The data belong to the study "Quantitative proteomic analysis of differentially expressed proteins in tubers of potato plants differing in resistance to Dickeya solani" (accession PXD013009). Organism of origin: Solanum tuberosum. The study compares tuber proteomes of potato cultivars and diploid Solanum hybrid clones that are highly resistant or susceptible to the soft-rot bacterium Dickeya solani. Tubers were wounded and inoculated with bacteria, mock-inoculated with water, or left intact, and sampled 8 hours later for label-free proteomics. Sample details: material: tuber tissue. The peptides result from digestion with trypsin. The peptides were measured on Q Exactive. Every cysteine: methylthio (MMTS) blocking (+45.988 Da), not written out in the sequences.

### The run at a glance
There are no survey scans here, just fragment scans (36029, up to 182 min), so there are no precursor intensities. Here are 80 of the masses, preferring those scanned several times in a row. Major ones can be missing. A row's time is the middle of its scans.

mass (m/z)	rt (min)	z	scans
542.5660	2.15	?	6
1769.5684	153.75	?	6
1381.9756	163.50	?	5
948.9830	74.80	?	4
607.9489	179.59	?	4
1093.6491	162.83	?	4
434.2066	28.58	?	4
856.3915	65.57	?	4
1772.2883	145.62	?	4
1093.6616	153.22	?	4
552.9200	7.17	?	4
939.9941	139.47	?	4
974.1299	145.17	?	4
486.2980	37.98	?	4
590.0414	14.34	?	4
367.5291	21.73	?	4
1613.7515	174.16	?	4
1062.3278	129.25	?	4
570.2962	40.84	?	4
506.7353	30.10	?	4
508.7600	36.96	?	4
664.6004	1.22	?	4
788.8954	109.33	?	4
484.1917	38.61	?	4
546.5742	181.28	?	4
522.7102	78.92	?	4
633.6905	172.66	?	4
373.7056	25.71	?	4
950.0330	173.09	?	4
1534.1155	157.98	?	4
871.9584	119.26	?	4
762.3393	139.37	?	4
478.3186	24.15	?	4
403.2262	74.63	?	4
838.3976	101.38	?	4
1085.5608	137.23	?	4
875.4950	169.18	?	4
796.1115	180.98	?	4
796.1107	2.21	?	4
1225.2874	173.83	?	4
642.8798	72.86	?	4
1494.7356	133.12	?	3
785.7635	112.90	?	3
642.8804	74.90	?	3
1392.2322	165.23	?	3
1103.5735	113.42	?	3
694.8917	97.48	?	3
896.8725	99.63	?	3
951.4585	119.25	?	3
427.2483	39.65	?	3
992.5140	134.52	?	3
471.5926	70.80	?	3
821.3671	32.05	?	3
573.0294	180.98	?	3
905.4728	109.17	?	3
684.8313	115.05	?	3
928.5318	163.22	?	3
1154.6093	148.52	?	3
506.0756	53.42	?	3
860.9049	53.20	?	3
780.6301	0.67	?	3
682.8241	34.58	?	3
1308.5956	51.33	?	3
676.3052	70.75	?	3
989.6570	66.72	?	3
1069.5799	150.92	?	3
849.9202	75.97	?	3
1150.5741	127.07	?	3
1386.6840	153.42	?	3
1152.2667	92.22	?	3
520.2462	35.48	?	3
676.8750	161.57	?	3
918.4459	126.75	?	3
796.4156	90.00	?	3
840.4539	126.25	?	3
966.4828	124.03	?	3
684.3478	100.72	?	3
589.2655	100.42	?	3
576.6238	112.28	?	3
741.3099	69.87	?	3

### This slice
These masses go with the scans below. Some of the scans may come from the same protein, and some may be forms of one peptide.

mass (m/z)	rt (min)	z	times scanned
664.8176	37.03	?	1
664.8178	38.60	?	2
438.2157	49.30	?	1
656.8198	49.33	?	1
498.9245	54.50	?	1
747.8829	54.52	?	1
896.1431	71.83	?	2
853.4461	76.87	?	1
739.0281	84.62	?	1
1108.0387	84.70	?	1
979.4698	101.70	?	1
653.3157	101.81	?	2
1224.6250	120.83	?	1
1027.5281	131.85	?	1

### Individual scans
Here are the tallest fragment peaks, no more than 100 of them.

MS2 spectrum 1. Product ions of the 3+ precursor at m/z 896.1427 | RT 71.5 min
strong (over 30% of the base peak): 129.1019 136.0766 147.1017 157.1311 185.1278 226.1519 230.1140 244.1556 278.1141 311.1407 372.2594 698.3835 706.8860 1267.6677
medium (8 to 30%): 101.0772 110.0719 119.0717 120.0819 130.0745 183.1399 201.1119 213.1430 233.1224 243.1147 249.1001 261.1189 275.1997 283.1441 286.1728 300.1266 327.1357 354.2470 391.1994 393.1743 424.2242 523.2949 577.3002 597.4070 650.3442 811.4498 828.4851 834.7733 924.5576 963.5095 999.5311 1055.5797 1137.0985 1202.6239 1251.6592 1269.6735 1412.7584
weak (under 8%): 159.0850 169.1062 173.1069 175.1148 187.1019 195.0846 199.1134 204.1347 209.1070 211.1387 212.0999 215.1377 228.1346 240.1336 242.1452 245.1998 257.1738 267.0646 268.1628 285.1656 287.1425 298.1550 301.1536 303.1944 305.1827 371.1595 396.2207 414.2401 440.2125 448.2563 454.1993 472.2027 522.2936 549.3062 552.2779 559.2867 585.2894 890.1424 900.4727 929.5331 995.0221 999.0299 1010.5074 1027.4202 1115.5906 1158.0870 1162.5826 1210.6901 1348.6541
Peak identities: 372.2594: y3 +PKK; 698.3835: y6 +PND; 924.5576: y8 +LL; 1210.6901: y11 +GTQ; 963.5095: y17²⁺; 999.0299: y18²⁺ +A; 1055.5797: y19²⁺ +I; 1137.0985: y20²⁺ +Y; 1251.6592: y22²⁺ +TQ; 834.7733: y22³⁺; 185.1278: b2 +AI; 286.1728: b3 +T; 414.2401: b4 +Q; 577.3002: b5 +Y; 999.5311: b9; 1162.5826: b10 +Y; 1348.6541: b12 +AD; 995.0221: b18²⁺; 1158.0870: b21²⁺ +PND; 129.1019: y1-H2O; 268.1628: b3-H2O; 396.2207: b4-H2O; 559.2867: b5-H2O; 157.1311: a2; 549.3062: a5; 890.1424: parent-H2O³⁺; 301.1536: int(DKG); 393.1743: int(TQY); 440.2125: int(LPND); 552.2779: int(PNDPK); 110.0719: Imm-H; 136.0766: Imm-Y
Leading candidate: AITQYIAHTYADKGTQLLPNDPKK, 0.99
Source protein: glutathione transferase (KY290_027021, A0ABQ7UFF8)

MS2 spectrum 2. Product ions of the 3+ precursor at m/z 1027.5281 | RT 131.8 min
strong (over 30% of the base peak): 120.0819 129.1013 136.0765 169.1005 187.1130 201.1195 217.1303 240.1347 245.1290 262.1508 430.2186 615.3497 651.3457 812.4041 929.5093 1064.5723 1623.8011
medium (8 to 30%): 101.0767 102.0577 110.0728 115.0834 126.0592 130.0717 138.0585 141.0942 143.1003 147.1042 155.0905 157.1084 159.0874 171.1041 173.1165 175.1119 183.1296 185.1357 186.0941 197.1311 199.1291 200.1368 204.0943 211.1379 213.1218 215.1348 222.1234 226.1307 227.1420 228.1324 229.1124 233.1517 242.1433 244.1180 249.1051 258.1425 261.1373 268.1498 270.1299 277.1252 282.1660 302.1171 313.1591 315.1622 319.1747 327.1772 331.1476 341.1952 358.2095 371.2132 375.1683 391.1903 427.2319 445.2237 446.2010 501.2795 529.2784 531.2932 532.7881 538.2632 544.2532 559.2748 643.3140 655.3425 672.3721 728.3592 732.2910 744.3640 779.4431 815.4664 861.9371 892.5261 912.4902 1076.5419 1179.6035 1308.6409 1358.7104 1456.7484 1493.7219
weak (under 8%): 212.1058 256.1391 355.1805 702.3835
Peak identities: 262.1508: y2 +SR; 391.1903: y3 +E; 538.2632: y4 +F; 651.3457: y5 +L; 779.4431: y6 +K; 892.5261: y7 +L; 1064.5723: y9 +GD; 532.7881: y9²⁺; 1179.6035: y10 +D; 1308.6409: y11 +E; 728.3592: y12²⁺ +F; 1623.8011: y14 +PA; 812.4041: y14²⁺; 861.9371: y15²⁺ +V; 1076.5419: y19²⁺; 258.1425: b2 +KE; 615.3497: b5 +PFI; 702.3835: b6 +S; 815.4664: b7 +L; 929.5093: b8 +N; 1358.7104: b12; 157.1084: y1-H2O; 240.1347: b2-H2O; 912.4902: b8-NH3; 358.2095: int(PFI); 529.2784: int(PFGQV); 672.3721: int(PFISLN); 120.0819: Imm-F
Leading candidate: KEPFISLNPFGQVPAFEDGDLKLFESR, 0.99
Source protein: glutathione transferase (KY290_027021, A0ABQ7UFF8)

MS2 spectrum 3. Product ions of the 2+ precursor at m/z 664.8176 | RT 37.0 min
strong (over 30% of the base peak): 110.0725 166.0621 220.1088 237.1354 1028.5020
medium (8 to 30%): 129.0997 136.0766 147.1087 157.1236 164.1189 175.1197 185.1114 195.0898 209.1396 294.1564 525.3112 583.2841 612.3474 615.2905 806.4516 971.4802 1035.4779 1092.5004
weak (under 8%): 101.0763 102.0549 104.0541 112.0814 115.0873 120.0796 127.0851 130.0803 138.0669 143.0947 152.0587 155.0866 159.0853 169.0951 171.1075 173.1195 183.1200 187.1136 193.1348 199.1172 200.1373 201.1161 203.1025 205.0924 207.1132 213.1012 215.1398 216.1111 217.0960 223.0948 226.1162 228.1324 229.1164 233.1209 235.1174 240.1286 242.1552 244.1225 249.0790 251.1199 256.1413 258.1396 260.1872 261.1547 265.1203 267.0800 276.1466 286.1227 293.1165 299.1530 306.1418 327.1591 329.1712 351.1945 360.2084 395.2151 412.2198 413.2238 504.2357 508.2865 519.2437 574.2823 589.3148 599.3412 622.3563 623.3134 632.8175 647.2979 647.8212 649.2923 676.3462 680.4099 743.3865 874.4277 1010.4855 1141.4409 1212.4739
Peak identities: 175.1197: y1 +R; 589.3148: y5; 676.3462: y6 +S; 1035.4779: y9 +PMM; 1092.5004: y10 +G; 615.2905: y11²⁺ +H; 237.1354: b2 +VH; 294.1564: b3 +G; 612.3474: y6-CH4SO; 743.3865: y7-CH4SO; 874.4277: y8-CH4SO; 971.4802: y9-CH4SO; 1028.5020: y10-CH4SO; 583.2841: y11-CH4SO²⁺; 276.1466: b3-H2O; 209.1396: a2; 632.8175: parent-CH4SO²⁺; 286.1227: int(GPM); 104.0541: Imm-M; 110.0725: Imm-H
Leading candidate: VHGPMMSPAVM[Oxidation]R, 0.98
Source protein: glutathione transferase (KY290_027021, A0ABQ7UFF8)

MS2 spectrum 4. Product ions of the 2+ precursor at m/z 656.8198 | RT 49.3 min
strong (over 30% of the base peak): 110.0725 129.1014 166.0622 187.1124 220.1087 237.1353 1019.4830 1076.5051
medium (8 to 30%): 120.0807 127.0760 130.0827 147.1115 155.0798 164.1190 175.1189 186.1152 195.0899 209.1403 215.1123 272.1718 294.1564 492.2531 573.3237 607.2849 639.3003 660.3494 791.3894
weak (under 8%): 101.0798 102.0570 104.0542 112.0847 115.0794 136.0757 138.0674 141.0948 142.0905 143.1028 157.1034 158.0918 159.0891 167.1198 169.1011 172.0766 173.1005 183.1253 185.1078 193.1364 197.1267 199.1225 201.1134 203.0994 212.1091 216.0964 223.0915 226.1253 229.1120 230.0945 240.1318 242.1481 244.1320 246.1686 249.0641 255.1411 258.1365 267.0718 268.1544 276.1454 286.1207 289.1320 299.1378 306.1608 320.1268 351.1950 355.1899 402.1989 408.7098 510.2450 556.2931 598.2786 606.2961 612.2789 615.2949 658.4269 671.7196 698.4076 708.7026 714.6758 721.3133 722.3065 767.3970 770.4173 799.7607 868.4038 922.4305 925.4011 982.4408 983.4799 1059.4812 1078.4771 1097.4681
Compared with scan 3, the neutral mass is about 16.00 Da lighter. Recurring here: that scan's b2, b3 and y1. Shifted by that mass, divided by the ion's charge: that scan's y5 to 573.3237, y6 to 660.3494, y9 to 1019.4830, y10 to 1076.5051, y11²⁺ to 607.2849.
Peak identities: 175.1189: y1 +R; 306.1608: y2 +M; 573.3237: y5 +PAV; 660.3494: y6 +S; 791.3894: y7 +M; 922.4305: y8 +M; 1019.4830: y9 +P; 510.2450: y9²⁺; 1076.5051: y10 +G; 607.2849: y11²⁺ +H; 237.1353: b2 +VH; 294.1564: b3 +G; 158.0918: y1-NH3; 289.1320: y2-NH3; 556.2931: y5-NH3; 1059.4812: y10-NH3; 598.2786: y11-H2O²⁺; 276.1454: b3-H2O; 722.3065: b7-H2O; 209.1403: a2; 155.0798: int(GP); 286.1207: int(GPM); 104.0542: Imm-M; 110.0725: Imm-H
Leading candidate: VHGPMMSPAVMR, 0.99
Source protein: glutathione transferase (KY290_027021, A0ABQ7UFF8)

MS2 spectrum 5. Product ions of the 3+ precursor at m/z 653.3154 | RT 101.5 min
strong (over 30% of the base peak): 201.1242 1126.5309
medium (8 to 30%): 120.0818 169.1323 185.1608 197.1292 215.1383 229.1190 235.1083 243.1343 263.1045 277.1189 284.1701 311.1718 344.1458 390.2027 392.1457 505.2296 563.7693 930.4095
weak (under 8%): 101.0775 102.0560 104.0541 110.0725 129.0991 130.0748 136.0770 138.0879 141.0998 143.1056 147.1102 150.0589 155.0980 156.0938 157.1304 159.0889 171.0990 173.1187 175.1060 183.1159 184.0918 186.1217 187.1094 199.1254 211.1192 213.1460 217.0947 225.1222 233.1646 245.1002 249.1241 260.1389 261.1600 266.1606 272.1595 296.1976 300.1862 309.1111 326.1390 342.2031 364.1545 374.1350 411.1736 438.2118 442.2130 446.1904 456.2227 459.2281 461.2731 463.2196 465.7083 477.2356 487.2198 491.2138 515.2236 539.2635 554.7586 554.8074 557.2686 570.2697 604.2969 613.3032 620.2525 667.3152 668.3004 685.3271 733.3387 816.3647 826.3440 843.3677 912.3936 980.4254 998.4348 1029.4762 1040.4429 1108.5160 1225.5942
Peak identities: 147.1102: y1 +K; 284.1701: y2 +H; 456.2227: y4 +GD; 557.2686: y5 +T; 685.3271: y6 +Q; 816.3647: y7 +M; 930.4095: y8 +N; 465.7083: y8²⁺; 1029.4762: y9 +V; 1126.5309: y10 +P; 563.7693: y10²⁺; 1225.5942: y11 +V; 613.3032: y11²⁺; 229.1190: b2 +DL; 344.1458: b3 +D; 491.2138: b4 +F; 620.2525: b5 +E; 733.3387: b6 +L; 266.1606: y2-H2O; 438.2118: y4-H2O; 539.2635: y5-H2O; 667.3152: y6-H2O; 668.3004: y6-NH3; 912.3936: y8-H2O; 1108.5160: y10-H2O; 554.7586: y10-H2O²⁺; 604.2969: y11-H2O²⁺; 326.1390: b3-H2O; 201.1242: a2; 463.2196: a4; 169.1323: int(VP-CO); 197.1292: int(VP); 215.1383: int(EL-CO); 225.1222: int(EL-H2O); 235.1083: int(DF-CO); 243.1343: int(EL); 249.1241: int(FE-CO); 263.1045: int(DF); 277.1189: int(FE); 296.1976: int(VPV); 311.1718: int(PVN); 342.2031: int(ELV); 374.1350: int(DFE-H2O); 390.2027: int(FEL); 392.1457: int(DFE); 442.2130: int(PVNM); 505.2296: int(LDFE); 570.2697: int(PVNMQ); 102.0560: Imm-E; 104.0541: Imm-M; 110.0725: Imm-H; 120.0818: Imm-F
Leading candidate: DLDFELVPVNMQTGDHK, 0.99
Source protein: glutathione transferase (KY290_027021, A0ABQ7UFF8)

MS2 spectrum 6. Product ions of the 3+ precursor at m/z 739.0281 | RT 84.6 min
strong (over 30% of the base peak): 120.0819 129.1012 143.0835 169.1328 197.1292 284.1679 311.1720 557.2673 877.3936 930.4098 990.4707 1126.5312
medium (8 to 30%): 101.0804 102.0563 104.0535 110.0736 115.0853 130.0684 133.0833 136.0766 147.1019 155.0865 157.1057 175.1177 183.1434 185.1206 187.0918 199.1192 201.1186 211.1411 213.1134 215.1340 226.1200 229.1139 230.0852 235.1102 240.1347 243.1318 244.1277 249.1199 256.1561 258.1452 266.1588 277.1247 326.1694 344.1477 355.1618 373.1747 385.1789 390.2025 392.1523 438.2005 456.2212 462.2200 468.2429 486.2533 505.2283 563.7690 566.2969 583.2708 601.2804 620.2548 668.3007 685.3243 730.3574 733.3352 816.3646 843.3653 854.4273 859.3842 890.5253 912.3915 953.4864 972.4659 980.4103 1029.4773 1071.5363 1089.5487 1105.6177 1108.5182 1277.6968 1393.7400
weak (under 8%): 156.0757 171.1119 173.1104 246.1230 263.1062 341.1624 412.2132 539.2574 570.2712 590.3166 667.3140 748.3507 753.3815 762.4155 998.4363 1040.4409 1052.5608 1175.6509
Against scan 5, the neutral mass is about 257.14 Da heavier. The peaks in common include scan 5's y4, y5, y6, y7, y8, y9, y10 and y10²⁺. Shifted by that mass: scan 5's b2 to 486.2533 (b4 here), b3 to 601.2804 (b5 here), b4 to 748.3507 (b6 here), b5 to 877.3936 (b7 here), b6 to 990.4707 (b8 here).
Peak identities: 284.1679: y2 +HK; 456.2212: y4 +GD; 557.2673: y5 +T; 685.3243: y6 +Q; 816.3646: y7 +M; 930.4098: y8 +N; 1029.4773: y9 +V; 1126.5312: y10 +P; 563.7690: y10²⁺; 258.1452: b2 +EK; 373.1747: b3 +D; 187.0918: b3²⁺; 486.2533: b4 +L; 601.2804: b5 +D; 748.3507: b6 +F; 877.3936: b7 +E; 990.4707: b8 +L; 1089.5487: b9 +V; 129.1012: y1-H2O; 266.1588: y2-H2O; 539.2574: y5-H2O; 667.3140: y6-H2O; 668.3007: y6-NH3; 912.3915: y8-H2O; 1108.5182: y10-H2O; 240.1347: b2-H2O; 355.1618: b3-H2O; 468.2429: b4-H2O; 583.2708: b5-H2O; 859.3842: b7-H2O; 972.4659: b8-H2O; 1071.5363: b9-H2O; 102.0563: a1; 169.1328: int(VP-CO); 197.1292: int(VP); 243.1318: int(EL); 244.1277: int(KD); 311.1720: int(PVN); 344.1477: int(DLD); 390.2025: int(FEL); 505.2283: int(LDFE); 570.2712: int(PVNMQ); 104.0535: Imm-M; 110.0736: Imm-H; 120.0819: Imm-F
Leading candidate: EKDLDFELVPVNMQTGDHK, 0.99
Source protein: glutathione transferase (KY290_027021, A0ABQ7UFF8)

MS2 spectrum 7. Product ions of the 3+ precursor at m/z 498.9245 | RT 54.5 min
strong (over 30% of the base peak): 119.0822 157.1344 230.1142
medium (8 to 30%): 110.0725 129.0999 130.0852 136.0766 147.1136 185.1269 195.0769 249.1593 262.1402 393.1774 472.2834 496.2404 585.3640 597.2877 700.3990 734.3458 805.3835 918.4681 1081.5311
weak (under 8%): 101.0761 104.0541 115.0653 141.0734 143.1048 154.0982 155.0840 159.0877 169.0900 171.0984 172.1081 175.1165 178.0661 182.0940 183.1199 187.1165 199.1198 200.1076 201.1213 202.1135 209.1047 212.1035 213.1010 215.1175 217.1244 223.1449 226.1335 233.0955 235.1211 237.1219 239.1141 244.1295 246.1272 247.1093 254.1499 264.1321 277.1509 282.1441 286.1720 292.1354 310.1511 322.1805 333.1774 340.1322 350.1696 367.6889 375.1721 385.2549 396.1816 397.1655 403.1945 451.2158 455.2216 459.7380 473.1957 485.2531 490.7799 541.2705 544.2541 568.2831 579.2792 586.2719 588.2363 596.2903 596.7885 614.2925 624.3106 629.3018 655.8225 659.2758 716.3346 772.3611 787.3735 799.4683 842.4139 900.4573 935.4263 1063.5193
Relative to scan 1, the neutral mass is about 1191.65 Da lighter. Shared peaks include that scan's b2. Moved by the same mass, divided by the ion's charge: that scan's y18²⁺ to 403.1945 (y7²⁺ here), y20²⁺ to 541.2705 (y9²⁺ here), y22²⁺ to 655.8225 (y11²⁺ here).
Peak identities: 147.1136: y1 +K; 262.1402: y2 +D; 333.1774: y3 +A; 496.2404: y4 +Y; 597.2877: y5 +T; 734.3458: y6 +H; 805.3835: y7 +A; 403.1945: y7²⁺; 918.4681: y8 +I; 459.7380: y8²⁺; 1081.5311: y9 +Y; 541.2705: y9²⁺; 655.8225: y11²⁺ +TQ; 185.1269: b2 +AI; 130.0852: y1-NH3; 244.1295: y2-H2O; 579.2792: y5-H2O; 716.3346: y6-H2O; 787.3735: y7-H2O; 900.4573: y8-H2O; 1063.5193: y9-H2O; 596.2903: y10-H2O²⁺; 596.7885: y10-NH3²⁺; 157.1344: a2; 209.1047: int(AH); 212.1035: int(TQ-H2O); 230.1142: int(TQ); 239.1141: int(HT); 310.1511: int(AHT); 393.1774: int(TQY); 485.2531: int(YIAH); 110.0725: Imm-H; 136.0766: Imm-Y
Leading candidate: AITQYIAHTYADK, 0.99
Source protein: glutathione transferase (KY290_027021, A0ABQ7UFF8)

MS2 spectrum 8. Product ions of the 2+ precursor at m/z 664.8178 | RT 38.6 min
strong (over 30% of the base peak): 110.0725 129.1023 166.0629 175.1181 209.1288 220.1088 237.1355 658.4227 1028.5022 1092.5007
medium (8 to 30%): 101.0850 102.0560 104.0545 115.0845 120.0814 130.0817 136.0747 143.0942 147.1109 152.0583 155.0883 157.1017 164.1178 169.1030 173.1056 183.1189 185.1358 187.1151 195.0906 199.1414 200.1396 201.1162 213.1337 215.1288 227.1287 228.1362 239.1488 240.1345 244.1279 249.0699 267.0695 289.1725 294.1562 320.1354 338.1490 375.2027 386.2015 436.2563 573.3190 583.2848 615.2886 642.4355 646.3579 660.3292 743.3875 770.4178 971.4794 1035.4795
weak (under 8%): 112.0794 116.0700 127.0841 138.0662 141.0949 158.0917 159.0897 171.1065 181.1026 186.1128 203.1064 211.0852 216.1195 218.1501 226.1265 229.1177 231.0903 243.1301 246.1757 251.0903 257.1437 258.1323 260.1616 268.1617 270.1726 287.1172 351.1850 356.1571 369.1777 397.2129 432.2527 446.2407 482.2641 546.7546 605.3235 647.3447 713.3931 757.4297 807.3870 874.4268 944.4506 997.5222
Same precursor as scan 3, but 2 min later. A modification may sit on another residue here, which would move the fragments between the two sites. The peaks in common include scan 3's b2, b3, y1, y9, y10 and y11²⁺.
Peak identities: 175.1181: y1 +R; 573.3190: y5; 807.3870: y7 +M[Oxidation]S; 1035.4795: y9 +PM; 1092.5007: y10 +G; 546.7546: y10²⁺; 615.2886: y11²⁺ +H; 237.1355: b2 +VH; 294.1562: b3 +G; 158.0917: y1-NH3; 743.3875: y7-CH4SO; 874.4268: y8-CH4SO; 971.4794: y9-CH4SO; 1028.5022: y10-CH4SO; 583.2848: y11-CH4SO²⁺; 104.0545: Imm-M; 110.0725: Imm-H
Leading candidate: VHGPMM[Oxidation]SPAVMR, 0.95
Source protein: glutathione transferase (KY290_027021, A0ABQ7UFF8)

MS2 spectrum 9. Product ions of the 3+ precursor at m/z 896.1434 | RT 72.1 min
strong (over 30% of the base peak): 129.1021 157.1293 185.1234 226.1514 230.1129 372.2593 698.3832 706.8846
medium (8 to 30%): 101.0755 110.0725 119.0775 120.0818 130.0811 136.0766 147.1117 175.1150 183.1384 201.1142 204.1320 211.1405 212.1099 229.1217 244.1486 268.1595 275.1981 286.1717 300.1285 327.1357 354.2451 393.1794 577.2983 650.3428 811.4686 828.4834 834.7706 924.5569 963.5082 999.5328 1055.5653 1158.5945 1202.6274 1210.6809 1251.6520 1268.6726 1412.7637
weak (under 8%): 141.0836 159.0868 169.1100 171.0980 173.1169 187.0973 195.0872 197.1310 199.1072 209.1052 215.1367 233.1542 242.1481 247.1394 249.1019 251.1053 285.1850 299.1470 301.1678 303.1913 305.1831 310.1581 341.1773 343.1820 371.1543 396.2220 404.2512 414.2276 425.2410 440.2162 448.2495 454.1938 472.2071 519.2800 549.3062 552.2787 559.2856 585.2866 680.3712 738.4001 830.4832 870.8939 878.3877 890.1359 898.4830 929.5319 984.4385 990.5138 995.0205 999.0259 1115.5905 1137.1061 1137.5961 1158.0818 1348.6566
The same precursor as scan 1. Recurring here: that scan's y8, y11, y17²⁺, y18²⁺, y19²⁺, y20²⁺, y22²⁺ and y22³⁺.
Peak identities: 147.1117: y1 +K; 372.2593: y3 +PK; 244.1486: y4²⁺ +D; 301.1678: y5²⁺ +N; 698.3832: y6 +P; 811.4686: y7 +L; 924.5569: y8 +L; 1210.6809: y11 +GTQ; 963.5082: y17²⁺; 999.0259: y18²⁺ +A; 1055.5653: y19²⁺ +I; 1137.1061: y20²⁺ +Y; 1251.6520: y22²⁺ +TQ; 834.7706: y22³⁺; 286.1717: b3 +AIT; 414.2276: b4 +Q; 577.2983: b5 +Y; 898.4830: b8 +IAH; 999.5328: b9 +T; 1348.6566: b12 +YAD; 995.0205: b18²⁺; 1158.0818: b21²⁺ +PND; 129.1021: y1-H2O; 680.3712: y6-H2O; 341.1773: y6-NH3²⁺; 990.5138: y18-NH3²⁺; 396.2220: b4-H2O; 559.2856: b5-H2O; 549.3062: a5; 890.1359: parent-H2O³⁺; 393.1794: int(TQY); 440.2162: int(LPND); 552.2787: int(PNDPK); 110.0725: Imm-H; 136.0766: Imm-Y
Leading candidate: AITQYIAHTYADKGTQLLPNDPKK, 0.99
Source protein: glutathione transferase (KY290_027021, A0ABQ7UFF8)

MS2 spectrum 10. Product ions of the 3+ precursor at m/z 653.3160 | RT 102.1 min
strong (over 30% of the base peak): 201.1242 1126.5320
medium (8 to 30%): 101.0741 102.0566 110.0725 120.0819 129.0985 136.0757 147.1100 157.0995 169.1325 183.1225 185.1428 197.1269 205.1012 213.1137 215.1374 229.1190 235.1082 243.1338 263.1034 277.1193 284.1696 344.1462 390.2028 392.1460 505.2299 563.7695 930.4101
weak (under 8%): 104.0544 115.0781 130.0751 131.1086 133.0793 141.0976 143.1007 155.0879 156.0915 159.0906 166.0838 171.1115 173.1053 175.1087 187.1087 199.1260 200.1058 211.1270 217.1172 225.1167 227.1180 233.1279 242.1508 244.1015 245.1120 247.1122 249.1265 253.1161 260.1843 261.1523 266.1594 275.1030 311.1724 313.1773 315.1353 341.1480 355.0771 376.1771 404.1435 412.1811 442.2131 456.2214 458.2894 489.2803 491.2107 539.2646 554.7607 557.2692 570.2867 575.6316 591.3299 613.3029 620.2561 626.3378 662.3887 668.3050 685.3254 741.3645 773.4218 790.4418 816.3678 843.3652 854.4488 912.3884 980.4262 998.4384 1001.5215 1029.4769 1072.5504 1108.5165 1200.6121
The same precursor as scan 5. Shared peaks include that scan's y5, y6, y7, y8, y9, y10, y10²⁺ and y11²⁺.
Peak identities: 147.1100: y1 +K; 284.1696: y2 +H; 200.1058: y3²⁺ +D; 456.2214: y4 +G; 557.2692: y5 +T; 685.3254: y6 +Q; 816.3678: y7 +M; 930.4101: y8 +N; 1029.4769: y9 +V; 1126.5320: y10 +P; 563.7695: y10²⁺; 613.3029: y11²⁺ +V; 229.1190: b2 +DL; 344.1462: b3 +D; 491.2107: b4 +F; 620.2561: b5 +E; 266.1594: y2-H2O; 539.2646: y5-H2O; 668.3050: y6-NH3; 912.3884: y8-H2O; 1108.5165: y10-H2O; 554.7607: y10-H2O²⁺; 201.1242: a2; 169.1325: int(VP-CO); 197.1269: int(VP); 215.1374: int(EL-CO); 235.1082: int(DF-CO); 243.1338: int(EL); 263.1034: int(DF); 277.1193: int(FE); 311.1724: int(PVN); 390.2028: int(FEL); 392.1460: int(DFE); 442.2131: int(PVNM); 505.2299: int(LDFE); 102.0566: Imm-E; 104.0544: Imm-M; 110.0725: Imm-H; 120.0819: Imm-F
Leading candidate: DLDFELVPVNMQTGDHK, 0.99
Source protein: glutathione transferase (KY290_027021, A0ABQ7UFF8)

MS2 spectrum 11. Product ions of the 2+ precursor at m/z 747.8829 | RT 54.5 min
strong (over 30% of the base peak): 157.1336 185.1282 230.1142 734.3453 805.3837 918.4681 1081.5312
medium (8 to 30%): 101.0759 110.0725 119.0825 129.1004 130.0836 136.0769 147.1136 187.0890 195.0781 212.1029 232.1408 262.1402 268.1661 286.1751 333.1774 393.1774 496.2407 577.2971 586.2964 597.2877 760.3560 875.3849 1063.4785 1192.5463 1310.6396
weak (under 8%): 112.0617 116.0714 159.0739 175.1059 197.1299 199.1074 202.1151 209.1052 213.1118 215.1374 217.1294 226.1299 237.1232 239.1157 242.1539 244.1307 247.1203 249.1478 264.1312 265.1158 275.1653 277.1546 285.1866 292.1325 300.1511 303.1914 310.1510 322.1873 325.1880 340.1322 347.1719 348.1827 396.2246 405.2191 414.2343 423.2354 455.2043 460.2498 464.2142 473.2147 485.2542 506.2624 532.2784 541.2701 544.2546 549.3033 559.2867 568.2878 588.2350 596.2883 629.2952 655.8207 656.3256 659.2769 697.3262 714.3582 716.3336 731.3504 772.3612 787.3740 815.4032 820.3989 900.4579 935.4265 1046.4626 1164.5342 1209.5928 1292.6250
Same neutral mass as scan 7, at another charge and at about the same time. Shared peaks include that scan's y4, y5, y6, y7, y8, y9, y9²⁺ and y11²⁺.
Peak identities: 147.1136: y1 +K; 262.1402: y2 +D; 333.1774: y3 +A; 496.2407: y4 +Y; 597.2877: y5 +T; 734.3453: y6 +H; 805.3837: y7 +A; 918.4681: y8 +I; 1081.5312: y9 +Y; 541.2701: y9²⁺; 1209.5928: y10 +Q; 1310.6396: y11 +T; 655.8207: y11²⁺; 185.1282: b2 +AI; 286.1751: b3 +T; 414.2343: b4 +Q; 577.2971: b5 +Y; 244.1307: y2-H2O; 716.3336: y6-H2O; 787.3740: y7-H2O; 900.4579: y8-H2O; 596.2883: y10-H2O²⁺; 1292.6250: y11-H2O; 268.1661: b3-H2O; 396.2246: b4-H2O; 559.2867: b5-H2O; 157.1336: a2; 549.3033: a5; 197.1299: int(IT-H2O); 209.1052: int(AH); 212.1029: int(TQ-H2O); 215.1374: int(IT); 230.1142: int(TQ); 237.1232: int(TY-CO); 239.1157: int(HT); 265.1158: int(TY); 277.1546: int(YI); 310.1510: int(AHT); 322.1873: int(IAH); 393.1774: int(TQY); 423.2354: int(IAHT); 473.2147: int(AHTY); 485.2542: int(YIAH); 506.2624: int(ITQY); 110.0725: Imm-H; 136.0769: Imm-Y; 656.3256: y11²⁺ M+1
Leading candidate: AITQYIAHTYADK, 0.99
Source protein: glutathione transferase (KY290_027021, A0ABQ7UFF8)

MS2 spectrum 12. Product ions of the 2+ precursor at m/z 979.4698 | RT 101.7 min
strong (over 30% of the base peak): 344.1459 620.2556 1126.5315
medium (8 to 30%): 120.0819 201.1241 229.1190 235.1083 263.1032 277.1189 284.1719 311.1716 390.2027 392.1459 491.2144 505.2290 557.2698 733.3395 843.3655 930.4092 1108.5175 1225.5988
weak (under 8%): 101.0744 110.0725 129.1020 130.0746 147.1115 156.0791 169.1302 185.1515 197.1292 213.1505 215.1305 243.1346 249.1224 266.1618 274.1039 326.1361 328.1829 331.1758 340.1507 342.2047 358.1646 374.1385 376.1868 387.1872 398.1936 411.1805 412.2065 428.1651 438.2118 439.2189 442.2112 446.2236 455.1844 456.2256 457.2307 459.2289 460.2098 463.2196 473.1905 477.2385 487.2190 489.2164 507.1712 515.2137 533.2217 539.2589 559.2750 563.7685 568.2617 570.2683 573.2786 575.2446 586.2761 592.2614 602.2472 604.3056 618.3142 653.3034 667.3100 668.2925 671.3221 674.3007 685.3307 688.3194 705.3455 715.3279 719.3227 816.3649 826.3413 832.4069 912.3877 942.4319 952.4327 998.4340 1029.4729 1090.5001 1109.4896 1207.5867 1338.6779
The same neutral mass as scan 5, in a different charge state and at about the same time. The peaks in common include that scan's y5, y6, y7, y8, y9, y10, y10²⁺ and y11.
Peak identities: 147.1115: y1 +K; 284.1719: y2 +H; 456.2256: y4 +GD; 557.2698: y5 +T; 685.3307: y6 +Q; 816.3649: y7 +M; 930.4092: y8 +N; 1029.4729: y9 +V; 1126.5315: y10 +P; 563.7685: y10²⁺; 1225.5988: y11 +V; 1338.6779: y12 +L; 229.1190: b2 +DL; 344.1459: b3 +D; 491.2144: b4 +F; 620.2556: b5 +E; 733.3395: b6 +L; 832.4069: b7 +V; 129.1020: y1-H2O; 266.1618: y2-H2O; 438.2118: y4-H2O; 539.2589: y5-H2O; 667.3100: y6-H2O; 668.2925: y6-NH3; 912.3877: y8-H2O; 1108.5175: y10-H2O; 1109.4896: y10-NH3; 1207.5867: y11-H2O; 604.3056: y11-H2O²⁺; 326.1361: b3-H2O; 602.2472: b5-H2O; 715.3279: b6-H2O; 201.1241: a2; 463.2196: a4; 592.2614: a5; 705.3455: a6; 197.1292: int(VP); 235.1083: int(DF-CO); 243.1346: int(EL); 249.1224: int(FE-CO); 263.1032: int(DF); 274.1039: int(TGD); 277.1189: int(FE); 311.1716: int(PVN); 342.2047: int(ELV); 376.1868: int(LDF); 390.2027: int(FEL); 392.1459: int(DFE); 442.2112: int(PVNM); 505.2290: int(LDFE); 570.2683: int(PVNMQ); 671.3221: int(PVNMQT); 110.0725: Imm-H; 120.0819: Imm-F
Leading candidate: DLDFELVPVNMQTGDHK, 0.99
Source protein: glutathione transferase (KY290_027021, A0ABQ7UFF8)

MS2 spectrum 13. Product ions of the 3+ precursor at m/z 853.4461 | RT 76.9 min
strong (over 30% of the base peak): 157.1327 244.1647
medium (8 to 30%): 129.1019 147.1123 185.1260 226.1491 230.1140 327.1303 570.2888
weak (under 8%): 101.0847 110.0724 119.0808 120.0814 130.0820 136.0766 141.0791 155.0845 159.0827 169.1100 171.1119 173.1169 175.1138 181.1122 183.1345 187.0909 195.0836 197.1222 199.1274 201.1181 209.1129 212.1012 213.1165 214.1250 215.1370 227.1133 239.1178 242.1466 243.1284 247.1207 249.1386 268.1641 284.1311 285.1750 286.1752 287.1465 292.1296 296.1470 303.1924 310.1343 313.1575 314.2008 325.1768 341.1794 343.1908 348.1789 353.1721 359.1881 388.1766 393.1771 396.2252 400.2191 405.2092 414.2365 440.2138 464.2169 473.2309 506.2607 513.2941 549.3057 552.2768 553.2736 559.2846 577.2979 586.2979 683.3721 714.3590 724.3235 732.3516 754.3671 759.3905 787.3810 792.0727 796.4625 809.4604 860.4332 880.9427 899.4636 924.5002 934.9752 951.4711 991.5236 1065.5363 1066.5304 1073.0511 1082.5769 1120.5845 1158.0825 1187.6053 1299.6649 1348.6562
Relative to scan 1, this peptide measures about 128.09 Da lighter. Shared peaks include scan 1's b2, b3, b4, b5, b12 and b21²⁺. Shifted by that mass, divided by the ion's charge: scan 1's y3 to 244.1647 (y2 here), y6 to 570.2888 (y5 here), y8 to 796.4625 (y7 here), y11 to 1082.5769 (y10 here), y17²⁺ to 899.4636 (y16²⁺ here).
Peak identities: 147.1123: y1 +K; 244.1647: y2 +P; 359.1881: y3 +D; 473.2309: y4 +N; 570.2888: y5 +P; 683.3721: y6 +L; 796.4625: y7 +L; 924.5002: y8 +Q; 513.2941: y9²⁺ +T; 1082.5769: y10 +G; 899.4636: y16²⁺; 934.9752: y17²⁺ +A; 991.5236: y18²⁺ +I; 1073.0511: y19²⁺ +Y; 1187.6053: y21²⁺ +TQ; 792.0727: y21³⁺; 185.1260: b2 +AI; 286.1752: b3 +T; 414.2365: b4 +Q; 577.2979: b5 +Y; 1348.6562: b12; 1158.0825: b21²⁺; 129.1019: y1-H2O; 341.1794: y3-H2O; 552.2768: y5-H2O; 1065.5363: y10-NH3; 268.1641: b3-H2O; 396.2252: b4-H2O; 559.2846: b5-H2O; 157.1327: a2; 549.3057: a5; 212.1012: int(PN); 215.1370: int(IT); 230.1140: int(TQ); 292.1296: int(QY); 327.1303: int(PND); 393.1771: int(TQY); 400.2191: int(GTQL); 440.2138: int(LPND); 506.2607: int(ITQY); 110.0724: Imm-H; 136.0766: Imm-Y
Leading candidate: AITQYIAHTYADKGTQLLPNDPK, 0.99
Source protein: glutathione transferase (KY290_027021, A0ABQ7UFF8)

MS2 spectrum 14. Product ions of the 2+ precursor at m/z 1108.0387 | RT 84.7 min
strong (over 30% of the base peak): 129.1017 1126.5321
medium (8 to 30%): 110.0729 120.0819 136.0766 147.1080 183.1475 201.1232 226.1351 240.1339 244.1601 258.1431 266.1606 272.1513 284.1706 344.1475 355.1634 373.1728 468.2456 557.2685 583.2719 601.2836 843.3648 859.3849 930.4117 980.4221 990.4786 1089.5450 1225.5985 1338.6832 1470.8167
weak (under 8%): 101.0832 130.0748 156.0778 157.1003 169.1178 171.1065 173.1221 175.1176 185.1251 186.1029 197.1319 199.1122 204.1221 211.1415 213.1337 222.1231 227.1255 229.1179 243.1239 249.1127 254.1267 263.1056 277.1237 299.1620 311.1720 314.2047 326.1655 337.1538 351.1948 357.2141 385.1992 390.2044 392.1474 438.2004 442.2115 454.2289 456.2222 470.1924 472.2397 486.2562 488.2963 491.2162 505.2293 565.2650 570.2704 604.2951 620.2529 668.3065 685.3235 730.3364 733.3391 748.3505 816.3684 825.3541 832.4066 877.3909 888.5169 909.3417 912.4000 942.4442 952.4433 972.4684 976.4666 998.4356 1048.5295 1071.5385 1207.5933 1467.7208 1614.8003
Same neutral mass as scan 6, in a different charge state and at about the same time. Recurring here: scan 6's b9, y2, y4, y5, y6, y7, y8 and y10.
Peak identities: 284.1706: y2 +HK; 456.2222: y4 +GD; 557.2685: y5 +T; 685.3235: y6 +Q; 816.3684: y7 +M; 930.4117: y8 +N; 1126.5321: y10 +PV; 1225.5985: y11 +V; 1338.6832: y12 +L; 1467.7208: y13 +E; 1614.8003: y14 +F; 258.1431: b2 +EK; 373.1728: b3 +D; 486.2562: b4 +L; 601.2836: b5 +D; 748.3505: b6 +F; 877.3909: b7 +E; 990.4786: b8 +L; 1089.5450: b9 +V; 129.1017: y1-H2O; 266.1606: y2-H2O; 668.3065: y6-NH3; 912.4000: y8-H2O; 1207.5933: y11-H2O; 604.2951: y11-H2O²⁺; 240.1339: b2-H2O; 355.1634: b3-H2O; 468.2456: b4-H2O; 583.2719: b5-H2O; 730.3364: b6-H2O; 859.3849: b7-H2O; 972.4684: b8-H2O; 1071.5385: b9-H2O; 201.1232: int(DL-CO); 229.1179: int(DL); 311.1720: int(PVN); 344.1475: int(DLD); 357.2141: int(KDL); 390.2044: int(FEL); 392.1474: int(DFE); 442.2115: int(PVNM); 472.2397: int(KDLD); 491.2162: int(DLDF); 505.2293: int(LDFE); 570.2704: int(PVNMQ); 110.0729: Imm-H; 120.0819: Imm-F
Leading candidate: EKDLDFELVPVNMQTGDHK, 0.99
Source protein: glutathione transferase (KY290_027021, A0ABQ7UFF8)

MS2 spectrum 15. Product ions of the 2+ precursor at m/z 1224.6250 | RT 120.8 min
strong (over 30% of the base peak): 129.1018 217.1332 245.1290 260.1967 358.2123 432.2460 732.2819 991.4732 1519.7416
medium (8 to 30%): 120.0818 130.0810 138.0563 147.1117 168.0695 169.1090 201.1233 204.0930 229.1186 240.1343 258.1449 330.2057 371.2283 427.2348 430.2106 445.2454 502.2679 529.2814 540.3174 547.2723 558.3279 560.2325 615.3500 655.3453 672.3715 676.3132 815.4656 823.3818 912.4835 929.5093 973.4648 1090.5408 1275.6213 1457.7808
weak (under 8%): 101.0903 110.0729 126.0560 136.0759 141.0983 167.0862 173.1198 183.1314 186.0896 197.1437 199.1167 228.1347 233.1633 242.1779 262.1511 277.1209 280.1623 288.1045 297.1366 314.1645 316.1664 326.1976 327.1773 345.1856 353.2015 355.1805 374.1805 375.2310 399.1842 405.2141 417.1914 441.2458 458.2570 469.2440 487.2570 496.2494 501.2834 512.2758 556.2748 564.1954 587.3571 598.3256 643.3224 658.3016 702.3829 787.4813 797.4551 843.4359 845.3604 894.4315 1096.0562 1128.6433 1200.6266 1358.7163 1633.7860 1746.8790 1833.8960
Relative to scan 2, this peptide measures about 632.33 Da lighter. Recurring here: scan 2's b2, b5, b6, b7, b8 and b12. Shifted by that mass: that scan's y6 to 147.1117 (y1 here), y7 to 260.1967 (y2 here), y9 to 432.2460 (y4 here), y10 to 547.2723 (y5 here), y11 to 676.3132 (y6 here).
Peak identities: 147.1117: y1 +K; 260.1967: y2 +L; 432.2460: y4 +GD; 547.2723: y5 +D; 676.3132: y6 +E; 823.3818: y7 +F; 991.4732: y9 +PA; 1090.5408: y10 +V; 1275.6213: y12 +GQ; 1519.7416: y14 +PF; 1633.7860: y15 +N; 1746.8790: y16 +L; 1833.8960: y17 +S; 1096.0562: y20²⁺ +PFI; 258.1449: b2 +KE; 502.2679: b4 +PF; 615.3500: b5 +I; 702.3829: b6 +S; 815.4656: b7 +L; 929.5093: b8 +N; 1358.7163: b12; 1457.7808: b13 +V; 129.1018: y1-H2O; 658.3016: y6-H2O; 973.4648: y9-H2O; 240.1343: b2-H2O; 598.3256: b5-NH3; 797.4551: b7-H2O; 912.4835: b8-NH3; 587.3571: a5; 201.1233: int(IS); 217.1332: int(PF-CO); 228.1347: int(LN); 229.1186: int(DL); 245.1290: int(PF); 277.1209: int(FE); 316.1664: int(PAF); 358.2123: int(PFI); 430.2106: int(PFGQ); 445.2454: int(PFIS); 487.2570: int(EPFI); 558.3279: int(PFISL); 560.2325: int(PAFED); 672.3715: int(PFISLN); 120.0818: Imm-F
Leading candidate: KEPFISLNPFGQVPAFEDGDLK, 0.99
Source protein: glutathione transferase (KY290_027021, A0ABQ7UFF8)

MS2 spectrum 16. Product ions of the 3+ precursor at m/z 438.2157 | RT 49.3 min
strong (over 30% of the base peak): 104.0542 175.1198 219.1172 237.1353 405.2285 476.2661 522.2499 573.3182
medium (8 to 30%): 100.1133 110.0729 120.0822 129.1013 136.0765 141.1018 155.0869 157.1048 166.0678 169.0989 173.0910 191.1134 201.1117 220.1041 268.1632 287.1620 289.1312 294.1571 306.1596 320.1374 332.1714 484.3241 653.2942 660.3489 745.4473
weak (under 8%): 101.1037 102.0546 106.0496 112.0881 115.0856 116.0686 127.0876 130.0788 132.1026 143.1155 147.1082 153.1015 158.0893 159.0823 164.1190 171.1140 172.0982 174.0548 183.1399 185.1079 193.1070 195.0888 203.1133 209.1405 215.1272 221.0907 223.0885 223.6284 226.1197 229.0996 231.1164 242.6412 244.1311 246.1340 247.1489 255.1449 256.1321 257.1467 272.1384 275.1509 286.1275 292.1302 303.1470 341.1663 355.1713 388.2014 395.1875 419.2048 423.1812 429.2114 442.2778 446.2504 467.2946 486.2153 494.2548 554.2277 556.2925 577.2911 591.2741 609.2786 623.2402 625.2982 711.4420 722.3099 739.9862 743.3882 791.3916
Same neutral mass as scan 4, in a different charge state and at about the same time. Recurring here: that scan's b2, b3, y1, y2, y5, y6 and y7.
Peak identities: 175.1198: y1 +R; 306.1596: y2 +M; 405.2285: y3 +V; 476.2661: y4 +A; 573.3182: y5 +P; 287.1620: y5²⁺; 660.3489: y6 +S; 791.3916: y7 +M; 237.1353: b2 +VH; 294.1571: b3 +G; 522.2499: b5 +PM; 653.2942: b6 +M; 289.1312: y2-NH3; 388.2014: y3-NH3; 556.2925: y5-NH3; 722.3099: b7-H2O; 209.1405: a2; 494.2548: a5; 625.2982: a6; 141.1018: int(PA-CO); 169.0989: int(PA); 171.1140: int(AV); 195.0888: int(HG); 229.0996: int(PM); 231.1164: int(VM); 256.1321: int(SPA); 423.1812: int(HGPM); 104.0542: Imm-M; 110.0729: Imm-H; 112.0881: Imm-R-NH3
Leading candidate: VHGPMMSPAVMR, 0.99
Source protein: glutathione transferase (KY290_027021, A0ABQ7UFF8)

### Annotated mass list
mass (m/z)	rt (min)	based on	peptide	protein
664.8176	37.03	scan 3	VHGPMMSPAVM[Oxidation]R	glutathione transferase (A0ABQ7UFF8)
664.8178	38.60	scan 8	VHGPMM[Oxidation]SPAVMR	glutathione transferase (A0ABQ7UFF8)
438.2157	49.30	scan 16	VHGPMMSPAVMR	glutathione transferase (A0ABQ7UFF8)
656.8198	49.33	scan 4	VHGPMMSPAVMR	glutathione transferase (A0ABQ7UFF8)
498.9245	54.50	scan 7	AITQYIAHTYADK	glutathione transferase (A0ABQ7UFF8)
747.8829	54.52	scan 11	AITQYIAHTYADK	glutathione transferase (A0ABQ7UFF8)
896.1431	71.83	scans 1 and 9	AITQYIAHTYADKGTQLLPNDPKK	glutathione transferase (A0ABQ7UFF8)
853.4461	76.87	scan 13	AITQYIAHTYADKGTQLLPNDPK	glutathione transferase (A0ABQ7UFF8)
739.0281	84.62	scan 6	EKDLDFELVPVNMQTGDHK	glutathione transferase (A0ABQ7UFF8)
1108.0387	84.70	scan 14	EKDLDFELVPVNMQTGDHK	glutathione transferase (A0ABQ7UFF8)
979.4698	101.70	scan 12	DLDFELVPVNMQTGDHK	glutathione transferase (A0ABQ7UFF8)
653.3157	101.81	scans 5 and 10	DLDFELVPVNMQTGDHK	glutathione transferase (A0ABQ7UFF8)
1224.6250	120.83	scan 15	KEPFISLNPFGQVPAFEDGDLK	glutathione transferase (A0ABQ7UFF8)
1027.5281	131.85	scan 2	KEPFISLNPFGQVPAFEDGDLKLFESR	glutathione transferase (A0ABQ7UFF8)

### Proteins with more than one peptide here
- Scans 1, 2, 3, 4, 5, 6, 7, 8, 9, 10, 11, 12, 13, 14, 15 and 16: 8 peptides of glutathione transferase (KY290_027021, A0ABQ7UFF8). These scans cover residues 5-16 and 23-92 of its 213 residues.